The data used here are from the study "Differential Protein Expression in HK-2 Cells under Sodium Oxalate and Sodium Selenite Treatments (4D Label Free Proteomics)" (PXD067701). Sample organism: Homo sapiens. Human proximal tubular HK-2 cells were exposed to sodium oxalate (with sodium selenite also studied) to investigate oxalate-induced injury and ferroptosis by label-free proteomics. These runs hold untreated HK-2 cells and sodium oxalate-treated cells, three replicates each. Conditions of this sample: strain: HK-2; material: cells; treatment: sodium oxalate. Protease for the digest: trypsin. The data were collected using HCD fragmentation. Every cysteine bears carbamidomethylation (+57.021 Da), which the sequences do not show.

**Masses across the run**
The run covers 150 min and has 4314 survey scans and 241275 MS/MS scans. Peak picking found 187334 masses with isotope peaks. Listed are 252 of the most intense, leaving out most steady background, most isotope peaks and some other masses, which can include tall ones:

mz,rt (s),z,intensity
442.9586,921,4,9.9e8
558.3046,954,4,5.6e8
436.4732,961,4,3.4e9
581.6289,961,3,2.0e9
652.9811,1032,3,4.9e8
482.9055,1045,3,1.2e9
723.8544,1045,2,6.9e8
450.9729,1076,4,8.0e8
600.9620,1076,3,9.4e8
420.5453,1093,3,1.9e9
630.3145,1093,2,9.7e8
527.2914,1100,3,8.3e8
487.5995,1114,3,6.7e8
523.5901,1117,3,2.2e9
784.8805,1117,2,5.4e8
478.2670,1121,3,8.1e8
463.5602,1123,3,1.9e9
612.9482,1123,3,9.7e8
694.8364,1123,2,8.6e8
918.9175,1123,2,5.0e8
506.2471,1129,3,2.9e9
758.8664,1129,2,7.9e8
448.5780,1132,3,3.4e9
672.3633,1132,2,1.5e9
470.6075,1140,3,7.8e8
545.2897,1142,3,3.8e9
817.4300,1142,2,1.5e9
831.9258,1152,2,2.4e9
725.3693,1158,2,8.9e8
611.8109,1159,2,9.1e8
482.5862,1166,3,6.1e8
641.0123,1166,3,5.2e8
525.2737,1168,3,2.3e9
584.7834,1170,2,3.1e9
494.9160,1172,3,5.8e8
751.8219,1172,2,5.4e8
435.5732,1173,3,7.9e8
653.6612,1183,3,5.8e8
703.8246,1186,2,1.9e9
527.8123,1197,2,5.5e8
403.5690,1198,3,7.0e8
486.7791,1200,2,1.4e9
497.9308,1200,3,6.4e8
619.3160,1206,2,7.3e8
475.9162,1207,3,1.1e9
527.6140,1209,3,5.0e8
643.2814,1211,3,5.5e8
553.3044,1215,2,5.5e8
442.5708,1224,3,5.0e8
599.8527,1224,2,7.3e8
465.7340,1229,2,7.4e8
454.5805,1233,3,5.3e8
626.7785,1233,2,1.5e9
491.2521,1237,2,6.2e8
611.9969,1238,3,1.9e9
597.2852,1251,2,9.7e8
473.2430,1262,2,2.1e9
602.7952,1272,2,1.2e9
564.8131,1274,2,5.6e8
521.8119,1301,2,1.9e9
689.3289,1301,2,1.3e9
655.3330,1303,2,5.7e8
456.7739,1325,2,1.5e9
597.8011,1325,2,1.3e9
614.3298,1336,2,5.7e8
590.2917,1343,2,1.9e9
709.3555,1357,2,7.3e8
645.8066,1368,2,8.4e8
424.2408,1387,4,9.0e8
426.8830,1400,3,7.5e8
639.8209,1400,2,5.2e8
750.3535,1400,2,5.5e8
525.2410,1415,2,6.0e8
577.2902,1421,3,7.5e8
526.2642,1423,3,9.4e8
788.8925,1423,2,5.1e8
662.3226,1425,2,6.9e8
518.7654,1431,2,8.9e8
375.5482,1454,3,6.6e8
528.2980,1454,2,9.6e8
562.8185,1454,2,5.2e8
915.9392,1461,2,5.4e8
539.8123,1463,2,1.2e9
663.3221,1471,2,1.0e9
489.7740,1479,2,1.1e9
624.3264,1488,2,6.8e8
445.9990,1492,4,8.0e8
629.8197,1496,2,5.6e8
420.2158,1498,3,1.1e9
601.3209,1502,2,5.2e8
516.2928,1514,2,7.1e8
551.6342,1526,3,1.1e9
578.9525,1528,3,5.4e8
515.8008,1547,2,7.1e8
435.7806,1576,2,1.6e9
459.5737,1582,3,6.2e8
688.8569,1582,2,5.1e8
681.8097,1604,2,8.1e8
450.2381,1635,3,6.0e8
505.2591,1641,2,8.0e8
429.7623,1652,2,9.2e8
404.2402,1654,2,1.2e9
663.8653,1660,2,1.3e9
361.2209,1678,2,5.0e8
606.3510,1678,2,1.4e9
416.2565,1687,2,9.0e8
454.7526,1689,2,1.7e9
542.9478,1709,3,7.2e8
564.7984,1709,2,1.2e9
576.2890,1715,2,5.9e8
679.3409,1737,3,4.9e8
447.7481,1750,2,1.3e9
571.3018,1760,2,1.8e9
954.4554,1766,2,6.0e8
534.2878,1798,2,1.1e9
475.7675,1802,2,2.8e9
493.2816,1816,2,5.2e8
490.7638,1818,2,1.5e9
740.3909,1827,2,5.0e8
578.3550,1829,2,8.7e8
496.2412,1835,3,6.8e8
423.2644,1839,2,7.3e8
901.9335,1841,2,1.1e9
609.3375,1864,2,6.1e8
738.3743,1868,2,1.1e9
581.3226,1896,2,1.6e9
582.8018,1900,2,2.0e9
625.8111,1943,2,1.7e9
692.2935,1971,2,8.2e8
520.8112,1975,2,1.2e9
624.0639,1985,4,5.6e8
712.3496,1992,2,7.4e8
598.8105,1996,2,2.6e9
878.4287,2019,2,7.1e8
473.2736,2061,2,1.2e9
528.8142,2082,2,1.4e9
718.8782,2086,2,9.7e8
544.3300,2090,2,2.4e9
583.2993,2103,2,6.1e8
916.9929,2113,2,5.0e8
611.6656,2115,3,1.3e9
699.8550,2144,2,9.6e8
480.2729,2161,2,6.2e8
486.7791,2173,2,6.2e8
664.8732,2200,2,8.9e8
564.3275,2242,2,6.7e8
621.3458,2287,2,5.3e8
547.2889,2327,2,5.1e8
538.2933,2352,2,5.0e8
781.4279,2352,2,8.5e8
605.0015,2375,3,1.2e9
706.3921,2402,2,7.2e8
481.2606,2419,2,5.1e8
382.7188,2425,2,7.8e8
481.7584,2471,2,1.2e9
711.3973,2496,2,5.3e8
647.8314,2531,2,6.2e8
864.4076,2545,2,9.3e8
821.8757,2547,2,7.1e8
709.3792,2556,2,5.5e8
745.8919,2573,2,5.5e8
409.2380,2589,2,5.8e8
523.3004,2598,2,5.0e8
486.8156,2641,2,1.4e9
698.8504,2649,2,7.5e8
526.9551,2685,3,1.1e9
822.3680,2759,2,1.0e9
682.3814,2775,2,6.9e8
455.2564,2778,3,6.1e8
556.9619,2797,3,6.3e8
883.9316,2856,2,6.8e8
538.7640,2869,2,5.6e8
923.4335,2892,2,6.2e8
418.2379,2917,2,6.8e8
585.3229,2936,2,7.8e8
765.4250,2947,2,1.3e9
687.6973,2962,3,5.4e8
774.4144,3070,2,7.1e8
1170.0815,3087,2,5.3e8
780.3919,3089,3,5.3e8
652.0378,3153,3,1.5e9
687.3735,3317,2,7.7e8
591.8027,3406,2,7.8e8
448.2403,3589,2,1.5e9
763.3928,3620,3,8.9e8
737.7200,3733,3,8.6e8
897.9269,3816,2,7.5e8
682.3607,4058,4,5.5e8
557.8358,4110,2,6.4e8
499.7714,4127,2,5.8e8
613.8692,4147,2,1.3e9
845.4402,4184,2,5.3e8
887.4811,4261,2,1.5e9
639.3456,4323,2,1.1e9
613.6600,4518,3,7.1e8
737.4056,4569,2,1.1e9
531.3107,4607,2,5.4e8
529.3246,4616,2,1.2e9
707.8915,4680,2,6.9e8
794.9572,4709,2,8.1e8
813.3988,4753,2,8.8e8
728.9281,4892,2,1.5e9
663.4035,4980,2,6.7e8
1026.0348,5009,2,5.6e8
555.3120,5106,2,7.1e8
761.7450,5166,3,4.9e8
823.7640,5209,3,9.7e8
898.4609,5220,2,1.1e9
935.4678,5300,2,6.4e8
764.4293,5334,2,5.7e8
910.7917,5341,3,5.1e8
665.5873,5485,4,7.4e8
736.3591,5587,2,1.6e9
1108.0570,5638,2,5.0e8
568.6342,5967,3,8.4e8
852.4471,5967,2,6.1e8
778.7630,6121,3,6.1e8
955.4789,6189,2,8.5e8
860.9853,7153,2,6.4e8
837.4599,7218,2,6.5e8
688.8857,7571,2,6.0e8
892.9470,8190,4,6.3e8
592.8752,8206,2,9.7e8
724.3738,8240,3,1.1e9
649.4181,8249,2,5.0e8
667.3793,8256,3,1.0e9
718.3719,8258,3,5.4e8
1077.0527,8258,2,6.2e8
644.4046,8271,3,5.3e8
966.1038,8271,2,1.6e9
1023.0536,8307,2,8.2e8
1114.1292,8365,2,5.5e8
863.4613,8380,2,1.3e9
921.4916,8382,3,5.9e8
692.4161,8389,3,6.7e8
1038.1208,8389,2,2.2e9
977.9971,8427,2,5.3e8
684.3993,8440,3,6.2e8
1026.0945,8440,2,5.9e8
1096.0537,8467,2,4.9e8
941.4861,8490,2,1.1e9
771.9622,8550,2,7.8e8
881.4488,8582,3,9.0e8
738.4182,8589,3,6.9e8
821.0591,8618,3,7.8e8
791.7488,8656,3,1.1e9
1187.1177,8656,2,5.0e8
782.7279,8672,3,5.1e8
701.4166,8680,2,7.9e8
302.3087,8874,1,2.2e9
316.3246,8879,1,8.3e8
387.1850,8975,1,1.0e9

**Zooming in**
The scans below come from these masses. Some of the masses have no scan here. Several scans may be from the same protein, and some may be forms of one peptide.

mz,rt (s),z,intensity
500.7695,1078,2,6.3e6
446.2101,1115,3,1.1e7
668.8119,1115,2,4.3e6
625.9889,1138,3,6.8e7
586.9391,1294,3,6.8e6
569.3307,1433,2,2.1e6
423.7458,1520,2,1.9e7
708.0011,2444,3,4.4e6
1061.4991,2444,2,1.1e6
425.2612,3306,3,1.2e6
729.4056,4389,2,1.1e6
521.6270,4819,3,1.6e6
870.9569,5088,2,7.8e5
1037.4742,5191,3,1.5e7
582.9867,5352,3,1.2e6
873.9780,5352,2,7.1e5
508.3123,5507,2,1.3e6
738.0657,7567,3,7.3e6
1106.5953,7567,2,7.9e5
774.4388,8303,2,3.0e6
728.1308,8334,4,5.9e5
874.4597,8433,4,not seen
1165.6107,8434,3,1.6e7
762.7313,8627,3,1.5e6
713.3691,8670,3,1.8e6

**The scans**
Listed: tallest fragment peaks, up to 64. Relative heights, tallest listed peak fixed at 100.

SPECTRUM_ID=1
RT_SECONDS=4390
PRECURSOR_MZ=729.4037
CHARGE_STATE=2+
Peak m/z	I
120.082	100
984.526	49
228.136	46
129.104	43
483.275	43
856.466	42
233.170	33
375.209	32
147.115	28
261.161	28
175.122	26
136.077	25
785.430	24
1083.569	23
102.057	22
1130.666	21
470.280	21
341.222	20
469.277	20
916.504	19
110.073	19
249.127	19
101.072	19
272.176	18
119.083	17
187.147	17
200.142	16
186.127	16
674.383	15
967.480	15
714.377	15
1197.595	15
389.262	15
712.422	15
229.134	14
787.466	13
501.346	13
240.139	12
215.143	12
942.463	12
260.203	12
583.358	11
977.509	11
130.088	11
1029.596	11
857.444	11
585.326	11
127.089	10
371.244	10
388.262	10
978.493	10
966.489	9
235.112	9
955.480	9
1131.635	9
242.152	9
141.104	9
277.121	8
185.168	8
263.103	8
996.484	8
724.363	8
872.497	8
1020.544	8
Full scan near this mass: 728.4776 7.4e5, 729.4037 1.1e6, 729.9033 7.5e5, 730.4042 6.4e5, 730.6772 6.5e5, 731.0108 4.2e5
Identified fragments: 101.072 is imm(Q); 102.057 is imm(E); 120.082 is imm(F); 175.122 is y1; 233.170 is a2; 261.161 is b2; 272.176 is y2; 375.209 is b3; 714.377 is y6; 785.430 is y7; 856.466 is y8; 967.480 is y9-NH3; 984.526 is y9
Best match: FLNVQAAEEALPR
Probability correct: 0.99

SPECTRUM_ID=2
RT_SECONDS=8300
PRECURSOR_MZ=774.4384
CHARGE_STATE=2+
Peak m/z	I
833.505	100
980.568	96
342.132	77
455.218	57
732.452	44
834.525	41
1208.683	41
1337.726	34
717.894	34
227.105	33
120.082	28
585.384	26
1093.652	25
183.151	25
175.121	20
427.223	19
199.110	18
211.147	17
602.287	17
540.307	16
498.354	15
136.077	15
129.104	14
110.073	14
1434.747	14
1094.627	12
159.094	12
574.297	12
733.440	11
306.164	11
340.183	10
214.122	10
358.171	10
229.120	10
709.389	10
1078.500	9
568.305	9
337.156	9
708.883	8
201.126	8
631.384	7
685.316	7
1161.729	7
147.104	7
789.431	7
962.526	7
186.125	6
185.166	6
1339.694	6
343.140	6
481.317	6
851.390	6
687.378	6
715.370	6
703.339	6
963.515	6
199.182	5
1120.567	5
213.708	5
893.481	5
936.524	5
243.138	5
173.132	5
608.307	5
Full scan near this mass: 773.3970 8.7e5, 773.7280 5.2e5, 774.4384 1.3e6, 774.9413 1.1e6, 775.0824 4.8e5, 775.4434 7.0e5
Identified fragments: 120.082 is imm(F); 175.121 is y1; 183.151 is a2; 199.110 is internal-PE-CO; 201.126 is internal-DL-CO; 211.147 is b2; 227.105 is internal-PE; 229.120 is internal-DL; 342.132 is internal-PED; 427.223 is a4; 455.218 is b4; 481.317 is y4-NH3; 540.307 is a5; 568.305 is b5; 585.384 is y5; 602.287 is internal-PEDLF; 687.378 is a6; 703.339 is internal-PEDLFT; 708.883 is y12-H2O²⁺; 709.389 is y12-H2O²⁺ 13C; 715.370 is b6; 717.894 is y12²⁺; 732.452 is y6; 833.505 is y7; 980.568 is y8; 1093.652 is y9; 1208.683 is y10; 1337.726 is y11
Best match: IPEDLFTFSPILR
Probability correct: 0.99

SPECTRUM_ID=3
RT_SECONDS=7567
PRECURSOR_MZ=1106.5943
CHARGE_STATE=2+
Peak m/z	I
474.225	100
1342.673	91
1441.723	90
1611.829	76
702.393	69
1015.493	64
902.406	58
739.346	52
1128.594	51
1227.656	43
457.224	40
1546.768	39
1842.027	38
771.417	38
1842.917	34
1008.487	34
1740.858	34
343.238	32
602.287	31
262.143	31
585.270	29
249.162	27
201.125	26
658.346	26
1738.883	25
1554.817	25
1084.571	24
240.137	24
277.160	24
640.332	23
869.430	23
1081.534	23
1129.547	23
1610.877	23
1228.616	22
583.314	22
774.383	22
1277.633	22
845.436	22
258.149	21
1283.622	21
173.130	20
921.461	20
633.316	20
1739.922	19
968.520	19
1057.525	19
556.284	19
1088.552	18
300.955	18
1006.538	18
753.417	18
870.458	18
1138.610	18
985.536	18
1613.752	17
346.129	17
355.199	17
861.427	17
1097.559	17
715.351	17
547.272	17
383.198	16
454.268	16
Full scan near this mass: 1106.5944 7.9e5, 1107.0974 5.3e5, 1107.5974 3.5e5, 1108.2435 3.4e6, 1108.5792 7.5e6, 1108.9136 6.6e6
Identified fragments: 173.130 is a2; 201.125 is b2; 240.137 is b3-H2O; 258.149 is b3; 262.143 is y2; 454.268 is b5-H2O; 474.225 is y4; 583.314 is b6-H2O; 602.287 is y5; 640.332 is b7-H2O; 658.346 is b7; 739.346 is y6; 753.417 is b8-H2O; 771.417 is b8; 902.406 is y7; 921.461 is y16²⁺; 985.536 is b10; 1006.538 is y18²⁺; 1015.493 is y8; 1084.571 is b11; 1097.559 is precursor-H2O²⁺; 1128.594 is y9; 1227.656 is y10; 1342.673 is y11; 1441.723 is y12; 1554.817 is y13; 1610.877 is b15; 1611.829 is y14; 1740.858 is y15
Best match: VTGLTEGLVDVILYHQPDDK
Probability correct: 0.99

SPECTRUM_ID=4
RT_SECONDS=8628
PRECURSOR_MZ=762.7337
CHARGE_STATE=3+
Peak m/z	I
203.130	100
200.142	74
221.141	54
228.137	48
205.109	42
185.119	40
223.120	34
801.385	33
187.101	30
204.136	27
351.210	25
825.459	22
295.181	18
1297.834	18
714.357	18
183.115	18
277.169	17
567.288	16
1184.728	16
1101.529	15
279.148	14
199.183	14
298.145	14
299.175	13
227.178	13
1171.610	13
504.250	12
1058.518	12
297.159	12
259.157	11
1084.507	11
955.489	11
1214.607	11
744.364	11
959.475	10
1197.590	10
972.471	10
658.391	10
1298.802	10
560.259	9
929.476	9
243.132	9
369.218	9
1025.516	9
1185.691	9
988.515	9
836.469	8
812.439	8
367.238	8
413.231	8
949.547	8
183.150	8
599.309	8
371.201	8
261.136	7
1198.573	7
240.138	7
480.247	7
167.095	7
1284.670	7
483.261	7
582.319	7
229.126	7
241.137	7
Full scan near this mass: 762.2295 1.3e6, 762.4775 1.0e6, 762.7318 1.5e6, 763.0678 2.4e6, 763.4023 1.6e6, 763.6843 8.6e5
Identified fragments: 200.142 is a2; 204.136 is y2; 228.137 is b2; 299.175 is b3; 351.210 is y3; 480.247 is y4; 483.261 is b5-H2O; 567.288 is y5; 582.319 is b6-H2O; 599.309 is y10-NH3²⁺; 714.357 is y6; 801.385 is y7; 959.475 is b9; 972.471 is y8; 1084.507 is y9-NH3; 1101.529 is y9; 1197.590 is y10-NH3; 1214.607 is y10
Best match: NLATTVTEEILEK(carb)SFSEFGK
Probability correct: 0.90

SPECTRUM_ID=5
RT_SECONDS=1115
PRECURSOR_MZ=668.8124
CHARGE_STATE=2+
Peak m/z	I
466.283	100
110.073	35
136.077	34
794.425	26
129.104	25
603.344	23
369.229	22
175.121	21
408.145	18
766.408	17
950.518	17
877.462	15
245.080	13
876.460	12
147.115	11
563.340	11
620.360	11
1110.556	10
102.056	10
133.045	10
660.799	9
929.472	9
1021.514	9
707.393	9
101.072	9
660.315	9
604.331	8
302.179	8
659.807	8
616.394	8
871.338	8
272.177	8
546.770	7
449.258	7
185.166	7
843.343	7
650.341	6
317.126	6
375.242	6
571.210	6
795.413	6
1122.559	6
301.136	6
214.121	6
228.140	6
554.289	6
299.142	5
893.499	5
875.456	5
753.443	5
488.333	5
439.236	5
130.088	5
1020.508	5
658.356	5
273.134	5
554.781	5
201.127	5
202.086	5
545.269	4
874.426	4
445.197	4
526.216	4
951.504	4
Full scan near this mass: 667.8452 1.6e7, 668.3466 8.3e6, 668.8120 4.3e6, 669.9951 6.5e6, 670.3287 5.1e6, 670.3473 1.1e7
Identified fragments: 102.056 is a1; 110.073 is imm(H); 136.077 is imm(Y); 175.121 is y1; 245.080 is b2; 272.177 is y2; 302.179 is y5²⁺; 369.229 is y3; 408.145 is b3; 449.258 is y4-NH3; 466.283 is y4; 546.770 is y8²⁺; 571.210 is b4; 603.344 is y5; 659.807 is precursor-H2O²⁺; 766.408 is y6; 843.343 is a6; 871.338 is b6; 929.472 is y7
Best match: EDYYYHPPPR
Probability correct: 0.99

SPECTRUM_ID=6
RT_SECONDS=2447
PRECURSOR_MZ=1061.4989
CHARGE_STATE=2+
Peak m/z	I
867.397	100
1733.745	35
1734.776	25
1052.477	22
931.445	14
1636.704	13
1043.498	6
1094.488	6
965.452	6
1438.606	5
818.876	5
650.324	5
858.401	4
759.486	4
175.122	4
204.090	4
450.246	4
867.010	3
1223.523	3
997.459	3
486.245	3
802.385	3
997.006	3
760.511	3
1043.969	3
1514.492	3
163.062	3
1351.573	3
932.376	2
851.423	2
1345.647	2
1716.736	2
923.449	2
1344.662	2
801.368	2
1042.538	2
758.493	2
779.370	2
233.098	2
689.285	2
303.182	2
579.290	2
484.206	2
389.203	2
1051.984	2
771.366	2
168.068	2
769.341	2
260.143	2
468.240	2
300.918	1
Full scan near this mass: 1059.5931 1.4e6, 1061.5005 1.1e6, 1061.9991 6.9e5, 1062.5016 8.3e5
Identified fragments: 175.122 is y1; 233.098 is a2; 260.143 is internal-MK; 303.182 is y2; 450.246 is y3; 486.245 is b4; 579.290 is y4; 650.324 is y5; 771.366 is b7; 779.370 is y6; 818.876 is y13²⁺; 858.401 is y14-H2O²⁺; 867.397 is y14²⁺; 931.445 is y15²⁺; 965.452 is y7; 1052.477 is precursor-H2O²⁺; 1094.488 is y8; 1223.523 is y9; 1351.573 is y10; 1438.606 is y11; 1636.704 is y13; 1716.736 is y14-NH3; 1733.745 is y14
Best match: EMKPPTSQEEWEAEFQR
Probability correct: 0.99

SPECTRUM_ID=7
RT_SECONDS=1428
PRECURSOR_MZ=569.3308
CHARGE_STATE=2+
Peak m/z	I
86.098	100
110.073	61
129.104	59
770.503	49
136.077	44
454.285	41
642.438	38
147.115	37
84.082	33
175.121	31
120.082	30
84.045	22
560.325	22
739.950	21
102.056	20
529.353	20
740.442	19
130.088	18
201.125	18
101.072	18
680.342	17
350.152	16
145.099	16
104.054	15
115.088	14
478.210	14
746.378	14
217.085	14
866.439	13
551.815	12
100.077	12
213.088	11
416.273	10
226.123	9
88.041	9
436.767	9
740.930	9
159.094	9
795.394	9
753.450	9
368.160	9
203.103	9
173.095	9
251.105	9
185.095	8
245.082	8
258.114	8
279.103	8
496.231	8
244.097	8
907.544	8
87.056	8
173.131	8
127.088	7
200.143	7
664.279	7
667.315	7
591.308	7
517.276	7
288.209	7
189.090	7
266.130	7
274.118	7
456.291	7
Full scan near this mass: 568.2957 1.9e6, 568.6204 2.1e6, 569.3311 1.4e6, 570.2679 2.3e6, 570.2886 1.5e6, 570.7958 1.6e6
Identified fragments: 84.045 is imm(E-H2O); 86.098 is imm(L/I); 101.072 is imm(Q); 102.056 is a1; 110.073 is imm(H); 175.121 is y1; 203.103 is a2; 213.088 is b2-H2O; 266.130 is internal-HQ; 288.209 is y2; 350.152 is b3-H2O; 368.160 is b3; 416.273 is y3; 454.285 is y7²⁺; 478.210 is b4-H2O; 496.231 is b4; 529.353 is y4; 560.325 is precursor-H2O²⁺; 591.308 is b5-H2O; 642.438 is y5; 770.503 is y6; 907.544 is y7
Best match: ETHQLLQLR
Probability correct: 0.99

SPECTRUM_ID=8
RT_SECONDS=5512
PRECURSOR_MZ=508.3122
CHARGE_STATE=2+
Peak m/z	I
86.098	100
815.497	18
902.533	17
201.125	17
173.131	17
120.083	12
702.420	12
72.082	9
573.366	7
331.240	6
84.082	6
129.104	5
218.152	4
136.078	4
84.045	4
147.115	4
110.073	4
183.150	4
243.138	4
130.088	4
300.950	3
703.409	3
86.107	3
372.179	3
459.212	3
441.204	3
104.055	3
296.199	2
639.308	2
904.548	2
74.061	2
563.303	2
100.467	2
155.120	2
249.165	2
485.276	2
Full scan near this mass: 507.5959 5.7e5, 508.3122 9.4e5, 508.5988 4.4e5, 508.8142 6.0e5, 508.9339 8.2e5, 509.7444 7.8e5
Identified fragments: 84.045 is imm(E-H2O); 84.082 is imm(K-NH3); 86.098 is imm(L/I); 129.104 is y1-H2O; 130.088 is y1-NH3; 147.115 is y1; 173.131 is a2; 201.125 is b2; 218.152 is y2; 243.138 is internal-LE; 296.199 is b3-H2O; 331.240 is y3; 372.179 is internal-LEE; 459.212 is internal-SLEE; 573.366 is y5; 702.420 is y6; 815.497 is y7; 902.533 is y8
Best match: LSLEELLAK
Probability correct: 0.99

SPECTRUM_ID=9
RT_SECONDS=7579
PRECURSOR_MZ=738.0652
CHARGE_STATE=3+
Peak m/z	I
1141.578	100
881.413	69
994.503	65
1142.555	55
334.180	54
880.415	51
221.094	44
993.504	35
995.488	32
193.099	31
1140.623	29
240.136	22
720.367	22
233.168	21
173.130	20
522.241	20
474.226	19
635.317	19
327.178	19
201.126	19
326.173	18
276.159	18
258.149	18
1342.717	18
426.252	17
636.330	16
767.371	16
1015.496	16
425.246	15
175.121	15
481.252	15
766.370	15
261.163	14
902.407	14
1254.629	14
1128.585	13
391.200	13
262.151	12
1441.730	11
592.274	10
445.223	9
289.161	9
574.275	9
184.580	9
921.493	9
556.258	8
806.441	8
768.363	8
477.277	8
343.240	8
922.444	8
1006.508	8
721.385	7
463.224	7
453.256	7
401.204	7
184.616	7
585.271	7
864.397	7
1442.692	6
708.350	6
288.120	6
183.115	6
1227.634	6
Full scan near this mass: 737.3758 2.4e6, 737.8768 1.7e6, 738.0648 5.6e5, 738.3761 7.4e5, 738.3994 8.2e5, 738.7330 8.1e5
The same neutral mass as scan 3, at another charge and at about the same time. The peaks in common include scan 3's b2, b3, y4, y7, y8, y9, y10 and y12.
Identified fragments: 173.130 is a2; 183.115 is b2-H2O; 201.126 is b2; 240.136 is b3-H2O; 258.149 is b3; 474.226 is y4; 721.385 is y12²⁺; 806.441 is y14²⁺; 902.407 is y7; 921.493 is y16²⁺; 1015.496 is y8; 1128.585 is y9; 1227.634 is y10; 1441.730 is y12
Best match: VTGLTEGLVDVILYHQPDDK
Probability correct: 0.90

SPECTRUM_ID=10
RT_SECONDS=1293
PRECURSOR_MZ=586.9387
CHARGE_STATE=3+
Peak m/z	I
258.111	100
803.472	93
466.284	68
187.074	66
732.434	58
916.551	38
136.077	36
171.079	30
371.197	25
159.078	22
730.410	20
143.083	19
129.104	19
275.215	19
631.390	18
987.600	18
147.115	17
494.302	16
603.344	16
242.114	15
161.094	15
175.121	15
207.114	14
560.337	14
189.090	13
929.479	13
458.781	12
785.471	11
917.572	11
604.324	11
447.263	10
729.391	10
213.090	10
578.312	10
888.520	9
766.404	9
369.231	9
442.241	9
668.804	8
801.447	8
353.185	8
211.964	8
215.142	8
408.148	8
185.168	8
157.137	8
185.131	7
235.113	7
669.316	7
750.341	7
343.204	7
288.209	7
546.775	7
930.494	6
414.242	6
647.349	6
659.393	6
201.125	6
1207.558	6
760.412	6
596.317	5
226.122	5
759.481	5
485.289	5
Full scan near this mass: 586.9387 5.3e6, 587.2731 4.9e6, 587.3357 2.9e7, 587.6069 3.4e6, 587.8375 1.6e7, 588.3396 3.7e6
Compared with scan 5, the neutral mass is about 422.18 Da heavier. The peaks in common include scan 5's y1, y3, y4, y5, y6, y7 and y8²⁺.
Identified fragments: 136.077 is imm(Y); 161.094 is a2; 171.079 is b2-H2O; 175.121 is y1; 189.090 is b2; 242.114 is b3-H2O; 369.231 is y3; 408.148 is internal-YED; 466.284 is y4; 546.775 is y8²⁺; 603.344 is y5; 668.804 is y10²⁺; 750.341 is y11²⁺; 766.404 is y6; 929.479 is y7; 1207.558 is y9
Best match: STAYEDYYYHPPPR
Probability correct: 0.99

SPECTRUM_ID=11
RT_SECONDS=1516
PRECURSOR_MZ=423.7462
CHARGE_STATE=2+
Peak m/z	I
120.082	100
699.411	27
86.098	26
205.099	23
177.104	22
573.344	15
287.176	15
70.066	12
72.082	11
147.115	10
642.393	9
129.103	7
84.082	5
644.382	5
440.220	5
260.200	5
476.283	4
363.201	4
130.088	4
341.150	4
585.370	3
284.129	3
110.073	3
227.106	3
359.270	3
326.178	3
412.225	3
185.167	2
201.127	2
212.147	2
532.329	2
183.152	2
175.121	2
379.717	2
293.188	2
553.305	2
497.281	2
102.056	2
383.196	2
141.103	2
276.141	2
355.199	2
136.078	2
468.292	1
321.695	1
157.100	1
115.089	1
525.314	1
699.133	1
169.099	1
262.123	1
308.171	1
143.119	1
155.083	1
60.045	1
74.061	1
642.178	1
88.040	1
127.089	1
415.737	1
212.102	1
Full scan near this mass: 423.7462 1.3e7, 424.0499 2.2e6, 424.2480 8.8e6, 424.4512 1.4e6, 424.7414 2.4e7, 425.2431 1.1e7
Identified fragments: 70.066 is imm(P); 72.082 is imm(V); 84.082 is imm(K-NH3); 86.098 is imm(L/I); 102.056 is imm(E); 120.082 is imm(F); 127.089 is internal-GP-CO; 129.103 is y1-H2O; 130.088 is y1-NH3; 147.115 is y1; 155.083 is internal-GP; 177.104 is a2; 205.099 is b2; 227.106 is internal-PE; 260.200 is y2; 262.123 is b3; 284.129 is internal-GPE; 293.188 is y5²⁺; 321.695 is y6²⁺; 326.178 is internal-PEV; 341.150 is internal-GGPE; 359.270 is y3; 383.196 is internal-GPEV; 585.370 is y5; 642.393 is y6; 699.411 is y7
Best match: FGGPEVLK
Probability correct: 0.98

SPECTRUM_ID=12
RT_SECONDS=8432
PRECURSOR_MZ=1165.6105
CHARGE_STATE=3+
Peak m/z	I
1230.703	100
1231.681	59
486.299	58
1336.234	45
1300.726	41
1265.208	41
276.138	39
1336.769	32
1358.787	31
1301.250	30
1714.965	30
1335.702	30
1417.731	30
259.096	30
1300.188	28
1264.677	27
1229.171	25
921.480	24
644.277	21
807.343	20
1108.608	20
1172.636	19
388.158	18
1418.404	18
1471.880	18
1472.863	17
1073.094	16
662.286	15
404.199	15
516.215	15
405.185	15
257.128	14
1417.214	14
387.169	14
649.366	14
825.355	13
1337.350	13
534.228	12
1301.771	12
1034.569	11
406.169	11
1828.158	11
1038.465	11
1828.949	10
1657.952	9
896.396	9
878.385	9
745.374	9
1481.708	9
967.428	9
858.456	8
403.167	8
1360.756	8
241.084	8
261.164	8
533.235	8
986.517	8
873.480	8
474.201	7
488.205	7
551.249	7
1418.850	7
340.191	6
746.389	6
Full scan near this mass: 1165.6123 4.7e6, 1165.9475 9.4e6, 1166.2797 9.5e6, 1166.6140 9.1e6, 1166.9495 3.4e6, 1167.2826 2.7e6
Identified fragments: 241.084 is b2-H2O; 257.128 is internal-QQ; 259.096 is b2; 276.138 is internal-FQ; 340.191 is internal-PLE; 387.169 is internal-EFQ-H2O; 388.158 is b3-H2O; 404.199 is internal-FQQ; 405.185 is internal-EFQ; 406.169 is b3; 486.299 is y4; 516.215 is b4-H2O; 534.228 is b4; 644.277 is b5-H2O; 649.366 is y5; 662.286 is b5; 807.343 is b6-H2O; 825.355 is b6; 878.385 is b7-H2O; 896.396 is b7; 921.480 is y8; 967.428 is b8; 1034.569 is y9; 1038.465 is b9; 1073.094 is y19²⁺; 1108.608 is y20²⁺; 1172.636 is y21²⁺; 1229.171 is y22²⁺; 1230.703 is y11; 1358.787 is y12; 1471.880 is y13; 1657.952 is y14; 1714.965 is y15
Best match: EEFQQYAAALQAGMEIGWLKPVIGSQYPLEK
Probability correct: 0.99

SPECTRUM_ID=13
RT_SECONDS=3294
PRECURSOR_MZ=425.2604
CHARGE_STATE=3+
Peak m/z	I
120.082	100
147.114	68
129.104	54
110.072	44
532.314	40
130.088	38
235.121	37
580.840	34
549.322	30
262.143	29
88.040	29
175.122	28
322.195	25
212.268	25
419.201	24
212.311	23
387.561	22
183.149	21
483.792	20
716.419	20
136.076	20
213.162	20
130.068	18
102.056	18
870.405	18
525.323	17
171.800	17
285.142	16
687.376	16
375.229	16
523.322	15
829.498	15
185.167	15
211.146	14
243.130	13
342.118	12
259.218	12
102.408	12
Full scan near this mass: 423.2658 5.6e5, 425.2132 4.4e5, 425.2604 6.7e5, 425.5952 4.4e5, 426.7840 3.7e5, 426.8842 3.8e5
Identified fragments: 88.040 is imm(D); 102.056 is imm(E); 110.072 is imm(H); 129.104 is y1-H2O; 130.088 is y1-NH3; 147.114 is y1; 183.149 is a2; 211.146 is b2; 262.143 is y2; 375.229 is y3; 387.561 is y10³⁺; 483.792 is y8²⁺; 532.314 is y9²⁺; 580.840 is y10²⁺; 716.419 is y6; 829.498 is y7
Best match: LPPHILEVIDK
Probability correct: 0.99

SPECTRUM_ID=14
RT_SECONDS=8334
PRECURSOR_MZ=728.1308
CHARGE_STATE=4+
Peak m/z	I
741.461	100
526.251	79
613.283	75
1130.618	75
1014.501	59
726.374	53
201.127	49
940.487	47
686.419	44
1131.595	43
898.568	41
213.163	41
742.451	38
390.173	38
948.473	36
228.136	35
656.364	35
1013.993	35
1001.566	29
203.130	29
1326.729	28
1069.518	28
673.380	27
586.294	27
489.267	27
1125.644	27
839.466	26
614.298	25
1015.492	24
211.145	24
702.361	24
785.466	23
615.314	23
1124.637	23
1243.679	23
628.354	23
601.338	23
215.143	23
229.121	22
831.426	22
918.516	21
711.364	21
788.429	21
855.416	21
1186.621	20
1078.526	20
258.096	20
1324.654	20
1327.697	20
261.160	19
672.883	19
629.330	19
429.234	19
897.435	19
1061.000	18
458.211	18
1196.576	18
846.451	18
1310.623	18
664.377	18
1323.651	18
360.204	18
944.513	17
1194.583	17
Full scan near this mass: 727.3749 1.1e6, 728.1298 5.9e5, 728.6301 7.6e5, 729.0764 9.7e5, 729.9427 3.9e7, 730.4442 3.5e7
Identified fragments: 213.163 is b2; 261.160 is y2; 429.234 is b4; 489.267 is y4; 656.364 is b6; 831.426 is y7; 944.513 is y8; 948.473 is y16²⁺; 1013.993 is y17²⁺; 1014.501 is y17²⁺ 13C; 1069.518 is y18-NH3²⁺; 1186.621 is y10
Best match: VLESINVQMDENTLHEILNEVDLNK
Probability correct: 0.90

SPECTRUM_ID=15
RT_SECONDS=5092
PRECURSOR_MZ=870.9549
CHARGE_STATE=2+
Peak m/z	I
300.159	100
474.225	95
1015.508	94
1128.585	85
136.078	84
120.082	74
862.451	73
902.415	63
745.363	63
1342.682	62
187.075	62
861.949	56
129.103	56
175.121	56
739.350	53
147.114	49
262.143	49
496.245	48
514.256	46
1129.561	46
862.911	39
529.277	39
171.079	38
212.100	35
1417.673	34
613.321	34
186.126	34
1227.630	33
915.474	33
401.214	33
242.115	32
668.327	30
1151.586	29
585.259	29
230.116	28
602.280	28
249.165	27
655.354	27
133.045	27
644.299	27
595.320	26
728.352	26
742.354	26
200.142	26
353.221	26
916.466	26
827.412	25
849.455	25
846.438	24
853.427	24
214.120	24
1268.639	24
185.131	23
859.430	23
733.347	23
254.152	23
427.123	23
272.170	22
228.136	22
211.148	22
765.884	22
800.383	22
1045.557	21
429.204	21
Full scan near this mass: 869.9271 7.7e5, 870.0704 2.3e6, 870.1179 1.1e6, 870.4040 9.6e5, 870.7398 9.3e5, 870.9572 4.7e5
Compared with scan 9, this peptide measures about 471.28 Da lighter. Shared peaks include scan 9's y4, y7, y8, y9 and y10.
Identified fragments: 129.103 is y1-H2O; 136.078 is imm(Y); 147.114 is y1; 187.075 is b2; 262.143 is y2; 300.159 is b3; 474.225 is y4; 496.245 is b5-H2O; 514.256 is b5; 585.259 is y5-NH3; 595.320 is b6-H2O; 602.280 is y5; 613.321 is b6; 739.350 is y6; 861.949 is precursor-H2O²⁺; 862.451 is precursor-NH3²⁺; 902.415 is y7; 1015.508 is y8; 1128.585 is y9; 1227.630 is y10; 1342.682 is y11
Best match: EGLVDVILYHQPDDK
Probability correct: 0.99

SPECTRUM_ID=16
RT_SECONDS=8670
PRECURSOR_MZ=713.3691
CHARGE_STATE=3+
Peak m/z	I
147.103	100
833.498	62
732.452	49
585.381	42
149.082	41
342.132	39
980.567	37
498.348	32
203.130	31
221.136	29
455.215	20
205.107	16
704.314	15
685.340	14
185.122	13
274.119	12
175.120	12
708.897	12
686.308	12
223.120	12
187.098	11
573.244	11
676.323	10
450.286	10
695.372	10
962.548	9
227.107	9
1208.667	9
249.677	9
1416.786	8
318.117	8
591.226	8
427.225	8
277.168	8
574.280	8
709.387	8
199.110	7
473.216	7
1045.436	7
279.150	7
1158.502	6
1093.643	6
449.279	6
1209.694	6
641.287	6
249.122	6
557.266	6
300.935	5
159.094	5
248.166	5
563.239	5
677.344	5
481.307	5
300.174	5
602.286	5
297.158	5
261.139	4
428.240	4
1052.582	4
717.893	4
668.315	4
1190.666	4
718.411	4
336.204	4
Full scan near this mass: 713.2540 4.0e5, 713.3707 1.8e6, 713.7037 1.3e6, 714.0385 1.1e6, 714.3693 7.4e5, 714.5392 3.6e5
Compared with scan 2, this peptide measures about 590.22 Da heavier. The peaks in common include that scan's y1, y5, y6, y7, y8, y9, y10 and y12²⁺. Moved by the same mass: that scan's b4 to 1045.436 (b9 here), b5 to 1158.502 (b10 here).
Identified fragments: 159.094 is imm(W); 175.120 is y1; 249.677 is y4²⁺; 318.117 is b3; 342.132 is internal-PED; 481.307 is y4-NH3; 498.348 is y4; 563.239 is a5; 585.381 is y5; 591.226 is b5; 602.286 is internal-PEDLF; 676.323 is a6; 686.308 is b6-H2O; 704.314 is b6; 708.897 is y12-H2O²⁺; 709.387 is y12-NH3²⁺; 717.893 is y12²⁺; 732.452 is y6; 833.498 is y7; 962.548 is y8-H2O; 980.567 is y8; 1045.436 is b9; 1093.643 is y9; 1158.502 is b10; 1190.666 is y10-H2O; 1208.667 is y10; 1416.786 is y12-H2O
Best match: MGESWIPEDLFTFSPILR
Probability correct: 0.99

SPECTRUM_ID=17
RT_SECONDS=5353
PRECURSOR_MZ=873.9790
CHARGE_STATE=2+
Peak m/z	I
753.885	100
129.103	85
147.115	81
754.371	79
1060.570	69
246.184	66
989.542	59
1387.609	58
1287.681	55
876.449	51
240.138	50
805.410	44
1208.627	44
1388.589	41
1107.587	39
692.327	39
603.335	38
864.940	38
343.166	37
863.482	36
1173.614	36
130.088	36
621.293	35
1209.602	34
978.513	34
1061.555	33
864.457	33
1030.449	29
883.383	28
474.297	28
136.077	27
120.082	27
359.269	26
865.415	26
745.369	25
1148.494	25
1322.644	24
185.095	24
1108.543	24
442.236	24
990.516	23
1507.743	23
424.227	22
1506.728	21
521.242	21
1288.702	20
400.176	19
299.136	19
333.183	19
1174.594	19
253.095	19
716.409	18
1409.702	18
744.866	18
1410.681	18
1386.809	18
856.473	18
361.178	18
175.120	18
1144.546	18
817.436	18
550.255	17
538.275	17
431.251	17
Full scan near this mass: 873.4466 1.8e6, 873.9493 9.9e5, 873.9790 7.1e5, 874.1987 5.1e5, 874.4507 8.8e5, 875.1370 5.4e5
Identified fragments: 129.103 is y1-H2O; 130.088 is y1-NH3; 147.115 is y1; 333.183 is a4; 343.166 is b4-H2O; 361.178 is b4; 442.236 is b5-H2O; 550.255 is y5; 621.293 is y6; 692.327 is y7; 805.410 is y8; 876.449 is y9; 989.542 is y10; 1060.570 is y11; 1287.681 is y13
Best match: STTAVNLALALAANDSSK
Probability correct: 0.99

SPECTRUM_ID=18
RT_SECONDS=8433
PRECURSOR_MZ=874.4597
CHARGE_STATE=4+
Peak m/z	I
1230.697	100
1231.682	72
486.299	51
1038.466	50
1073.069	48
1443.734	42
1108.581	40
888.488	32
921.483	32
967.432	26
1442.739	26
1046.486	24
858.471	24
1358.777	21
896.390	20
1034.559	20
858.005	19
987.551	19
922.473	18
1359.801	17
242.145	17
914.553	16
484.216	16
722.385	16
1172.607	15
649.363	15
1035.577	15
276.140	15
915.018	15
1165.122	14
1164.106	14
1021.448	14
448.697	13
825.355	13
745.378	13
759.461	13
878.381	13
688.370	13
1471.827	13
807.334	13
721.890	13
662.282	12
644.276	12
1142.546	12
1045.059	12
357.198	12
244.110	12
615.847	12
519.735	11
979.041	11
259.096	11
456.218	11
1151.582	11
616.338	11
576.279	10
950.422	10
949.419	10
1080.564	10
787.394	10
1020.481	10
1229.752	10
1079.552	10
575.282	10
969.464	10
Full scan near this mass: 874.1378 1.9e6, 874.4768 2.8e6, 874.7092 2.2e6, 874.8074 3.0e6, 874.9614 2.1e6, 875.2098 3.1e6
The same neutral mass as scan 12, in a different charge state and at about the same time. Shared peaks include scan 12's b8, b9, y4, y5, y8, y9, y11 and y12.
Identified fragments: 244.110 is internal-GW; 259.096 is b2; 357.198 is internal-IGW; 486.299 is y4; 615.847 is y11²⁺; 644.276 is b5-H2O; 649.363 is y5; 662.282 is b5; 807.334 is b6-H2O; 825.355 is b6; 858.005 is y15²⁺; 878.381 is b7-H2O; 896.390 is b7; 921.483 is y8; 949.419 is b8-H2O; 950.422 is b8-H2O 13C; 967.432 is b8; 979.041 is y17²⁺; 1021.448 is b9-NH3; 1034.559 is y9; 1035.577 is y18-H2O²⁺; 1038.466 is b9; 1073.069 is y19²⁺; 1079.552 is y29³⁺; 1108.581 is y20²⁺; 1164.106 is y21-NH3²⁺; 1172.607 is y21²⁺; 1230.697 is y11; 1358.777 is y12; 1471.827 is y13
Best match: EEFQQYAAALQAGMEIGWLKPVIGSQYPLEK
Probability correct: 0.99

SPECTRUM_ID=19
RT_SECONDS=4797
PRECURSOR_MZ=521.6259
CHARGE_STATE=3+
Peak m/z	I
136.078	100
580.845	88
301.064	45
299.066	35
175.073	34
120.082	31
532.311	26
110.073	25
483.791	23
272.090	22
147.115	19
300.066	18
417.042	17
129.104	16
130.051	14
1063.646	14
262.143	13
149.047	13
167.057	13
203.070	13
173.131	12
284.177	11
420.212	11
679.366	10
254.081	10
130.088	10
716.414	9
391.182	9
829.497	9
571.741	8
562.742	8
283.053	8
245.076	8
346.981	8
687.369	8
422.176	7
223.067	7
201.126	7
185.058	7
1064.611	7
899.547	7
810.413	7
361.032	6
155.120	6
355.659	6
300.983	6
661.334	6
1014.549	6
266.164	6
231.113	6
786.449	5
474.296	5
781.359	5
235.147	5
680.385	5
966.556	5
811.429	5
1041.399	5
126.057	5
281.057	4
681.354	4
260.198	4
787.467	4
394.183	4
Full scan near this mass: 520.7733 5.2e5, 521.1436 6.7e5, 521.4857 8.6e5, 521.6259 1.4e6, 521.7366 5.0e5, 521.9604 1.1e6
Compared with scan 13, the neutral mass is about 289.10 Da heavier. Recurring here: scan 13's y1, y2, y6, y7, y8²⁺, y9²⁺ and y10²⁺.
Identified fragments: 110.073 is imm(H); 129.104 is y1-H2O; 130.088 is y1-NH3; 147.115 is y1; 175.073 is a2; 185.058 is b2-H2O; 203.070 is b2; 262.143 is y2; 272.090 is b3-H2O; 474.296 is y4; 483.791 is y8²⁺; 532.311 is y9²⁺; 580.845 is y10²⁺; 716.414 is y6; 829.497 is y7; 966.556 is y8; 1063.646 is y9
Best match: DSSLPPHILEVIDK
Probability correct: 0.99

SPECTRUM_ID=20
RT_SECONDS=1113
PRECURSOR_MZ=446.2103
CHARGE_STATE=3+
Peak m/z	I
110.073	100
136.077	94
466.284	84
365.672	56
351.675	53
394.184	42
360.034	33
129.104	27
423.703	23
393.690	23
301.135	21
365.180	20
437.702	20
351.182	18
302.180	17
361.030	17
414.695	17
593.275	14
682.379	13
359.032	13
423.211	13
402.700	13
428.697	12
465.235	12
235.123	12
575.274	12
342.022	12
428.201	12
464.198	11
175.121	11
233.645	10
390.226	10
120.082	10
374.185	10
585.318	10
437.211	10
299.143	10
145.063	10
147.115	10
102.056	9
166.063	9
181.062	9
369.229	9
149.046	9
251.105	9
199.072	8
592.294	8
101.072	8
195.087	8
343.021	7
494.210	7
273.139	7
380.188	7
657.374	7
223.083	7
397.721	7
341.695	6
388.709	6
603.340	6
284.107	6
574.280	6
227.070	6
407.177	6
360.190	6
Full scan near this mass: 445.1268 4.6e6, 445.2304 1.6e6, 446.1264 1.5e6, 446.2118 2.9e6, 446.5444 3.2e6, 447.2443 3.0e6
Same neutral mass as scan 5, in a different charge state and at about the same time. Shared peaks include that scan's y1, y3, y4, y5 and y5²⁺.
Identified fragments: 102.056 is a1; 110.073 is imm(H); 136.077 is imm(Y); 175.121 is y1; 227.070 is b2-H2O; 233.645 is y4²⁺; 302.180 is y5²⁺; 369.229 is y3; 464.198 is internal-YYH; 465.235 is y7²⁺; 466.284 is y4; 603.340 is y5
Best match: EDYYYHPPPR
Probability correct: 0.98

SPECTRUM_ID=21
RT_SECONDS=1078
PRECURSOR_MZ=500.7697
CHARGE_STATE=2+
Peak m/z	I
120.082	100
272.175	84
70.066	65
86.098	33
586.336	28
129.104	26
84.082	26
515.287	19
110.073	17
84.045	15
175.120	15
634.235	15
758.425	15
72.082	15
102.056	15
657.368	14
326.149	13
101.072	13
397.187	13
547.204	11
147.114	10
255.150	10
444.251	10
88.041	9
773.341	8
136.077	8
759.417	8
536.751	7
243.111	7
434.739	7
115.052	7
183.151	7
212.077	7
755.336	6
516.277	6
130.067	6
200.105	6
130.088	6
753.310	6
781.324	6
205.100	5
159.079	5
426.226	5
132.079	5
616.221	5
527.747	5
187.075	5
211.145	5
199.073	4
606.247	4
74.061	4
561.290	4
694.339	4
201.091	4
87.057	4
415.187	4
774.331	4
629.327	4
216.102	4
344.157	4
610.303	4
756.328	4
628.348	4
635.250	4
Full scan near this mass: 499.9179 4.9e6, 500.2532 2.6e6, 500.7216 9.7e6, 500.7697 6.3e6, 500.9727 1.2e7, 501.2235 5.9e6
Identified fragments: 70.066 is imm(P); 74.061 is imm(T); 86.098 is imm(L/I); 87.057 is a2; 115.052 is b2; 175.120 is y1; 243.111 is b4; 326.149 is b5-H2O; 344.157 is b5; 397.187 is b6-H2O; 415.187 is b6; 434.739 is y10-H2O²⁺; 586.336 is y6; 657.368 is y7; 758.425 is y8
Best match: GGGATAPLGGSR
Probability correct: 0.70
Could also be: another sequence or form, 0.30

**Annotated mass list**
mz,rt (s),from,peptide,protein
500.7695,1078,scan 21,GGGATAPLGGSR (uncertain),"NUBPL, if the peptide is right"
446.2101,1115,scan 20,EDYYYHPPPR,HNRNPR
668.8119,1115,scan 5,EDYYYHPPPR,HNRNPR
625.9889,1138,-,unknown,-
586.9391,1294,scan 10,STAYEDYYYHPPPR,HNRNPR
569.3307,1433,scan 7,ETHQLLQLR,COX15
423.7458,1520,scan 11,FGGPEVLK,CRYZ
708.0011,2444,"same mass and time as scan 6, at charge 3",EMKPPTSQEEWEAEFQR,COX15
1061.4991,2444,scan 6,EMKPPTSQEEWEAEFQR,COX15
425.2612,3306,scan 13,LPPHILEVIDK,DDX23
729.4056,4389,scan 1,FLNVQAAEEALPR,GPD2
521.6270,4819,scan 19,DSSLPPHILEVIDK,DDX23
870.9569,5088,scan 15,EGLVDVILYHQPDDK,HNRNPR
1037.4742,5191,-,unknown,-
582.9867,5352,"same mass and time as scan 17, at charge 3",STTAVNLALALAANDSSK,NUBPL
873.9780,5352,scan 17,STTAVNLALALAANDSSK,NUBPL
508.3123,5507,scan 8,LSLEELLAK,DDX23
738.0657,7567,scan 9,VTGLTEGLVDVILYHQPDDK,a variant or close relative of HNRNPR
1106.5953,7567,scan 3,VTGLTEGLVDVILYHQPDDK,a variant or close relative of HNRNPR
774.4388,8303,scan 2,IPEDLFTFSPILR,COX15
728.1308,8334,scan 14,VLESINVQMDENTLHEILNEVDLNK,GPD2
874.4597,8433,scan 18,EEFQQYAAALQAGMEIGWLKPVIGSQYPLEK,CRYZ
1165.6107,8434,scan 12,EEFQQYAAALQAGMEIGWLKPVIGSQYPLEK,CRYZ
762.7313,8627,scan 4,NLATTVTEEILEK(carb)SFSEFGK,HNRNPR
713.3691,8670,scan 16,MGESWIPEDLFTFSPILR,COX15

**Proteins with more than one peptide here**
- Scans 1 and 14: 2 peptides of Glycerol-3-phosphate dehydrogenase, mitochondrial (GPD2, P43304). These scans cover residues 560-572 and 651-675 of its 727 residues.
- Scans 2, 6, 7 and 16: 4 peptides of Heme A synthase COX15 (COX15, Q7KZN9). These scans cover residues 107-123, 253-261 and 296-313 of its 410 residues.
- Scans 3, 4, 5, 9, 10, 15 and 20: 5 peptides of Heterogeneous nuclear ribonucleoprotein R (HNRNPR, O43390) or of its close relatives.
- Scans 8, 13 and 19: 3 peptides of Probable ATP-dependent RNA helicase DDX23 (DDX23, Q9BUQ8). These scans cover residues 142-150 and 395-408 of its 820 residues.
- Scans 11, 12 and 18: 2 peptides of Quinone oxidoreductase (CRYZ, Q08257). These scans cover residues 16-23 and 277-307 of its 329 residues.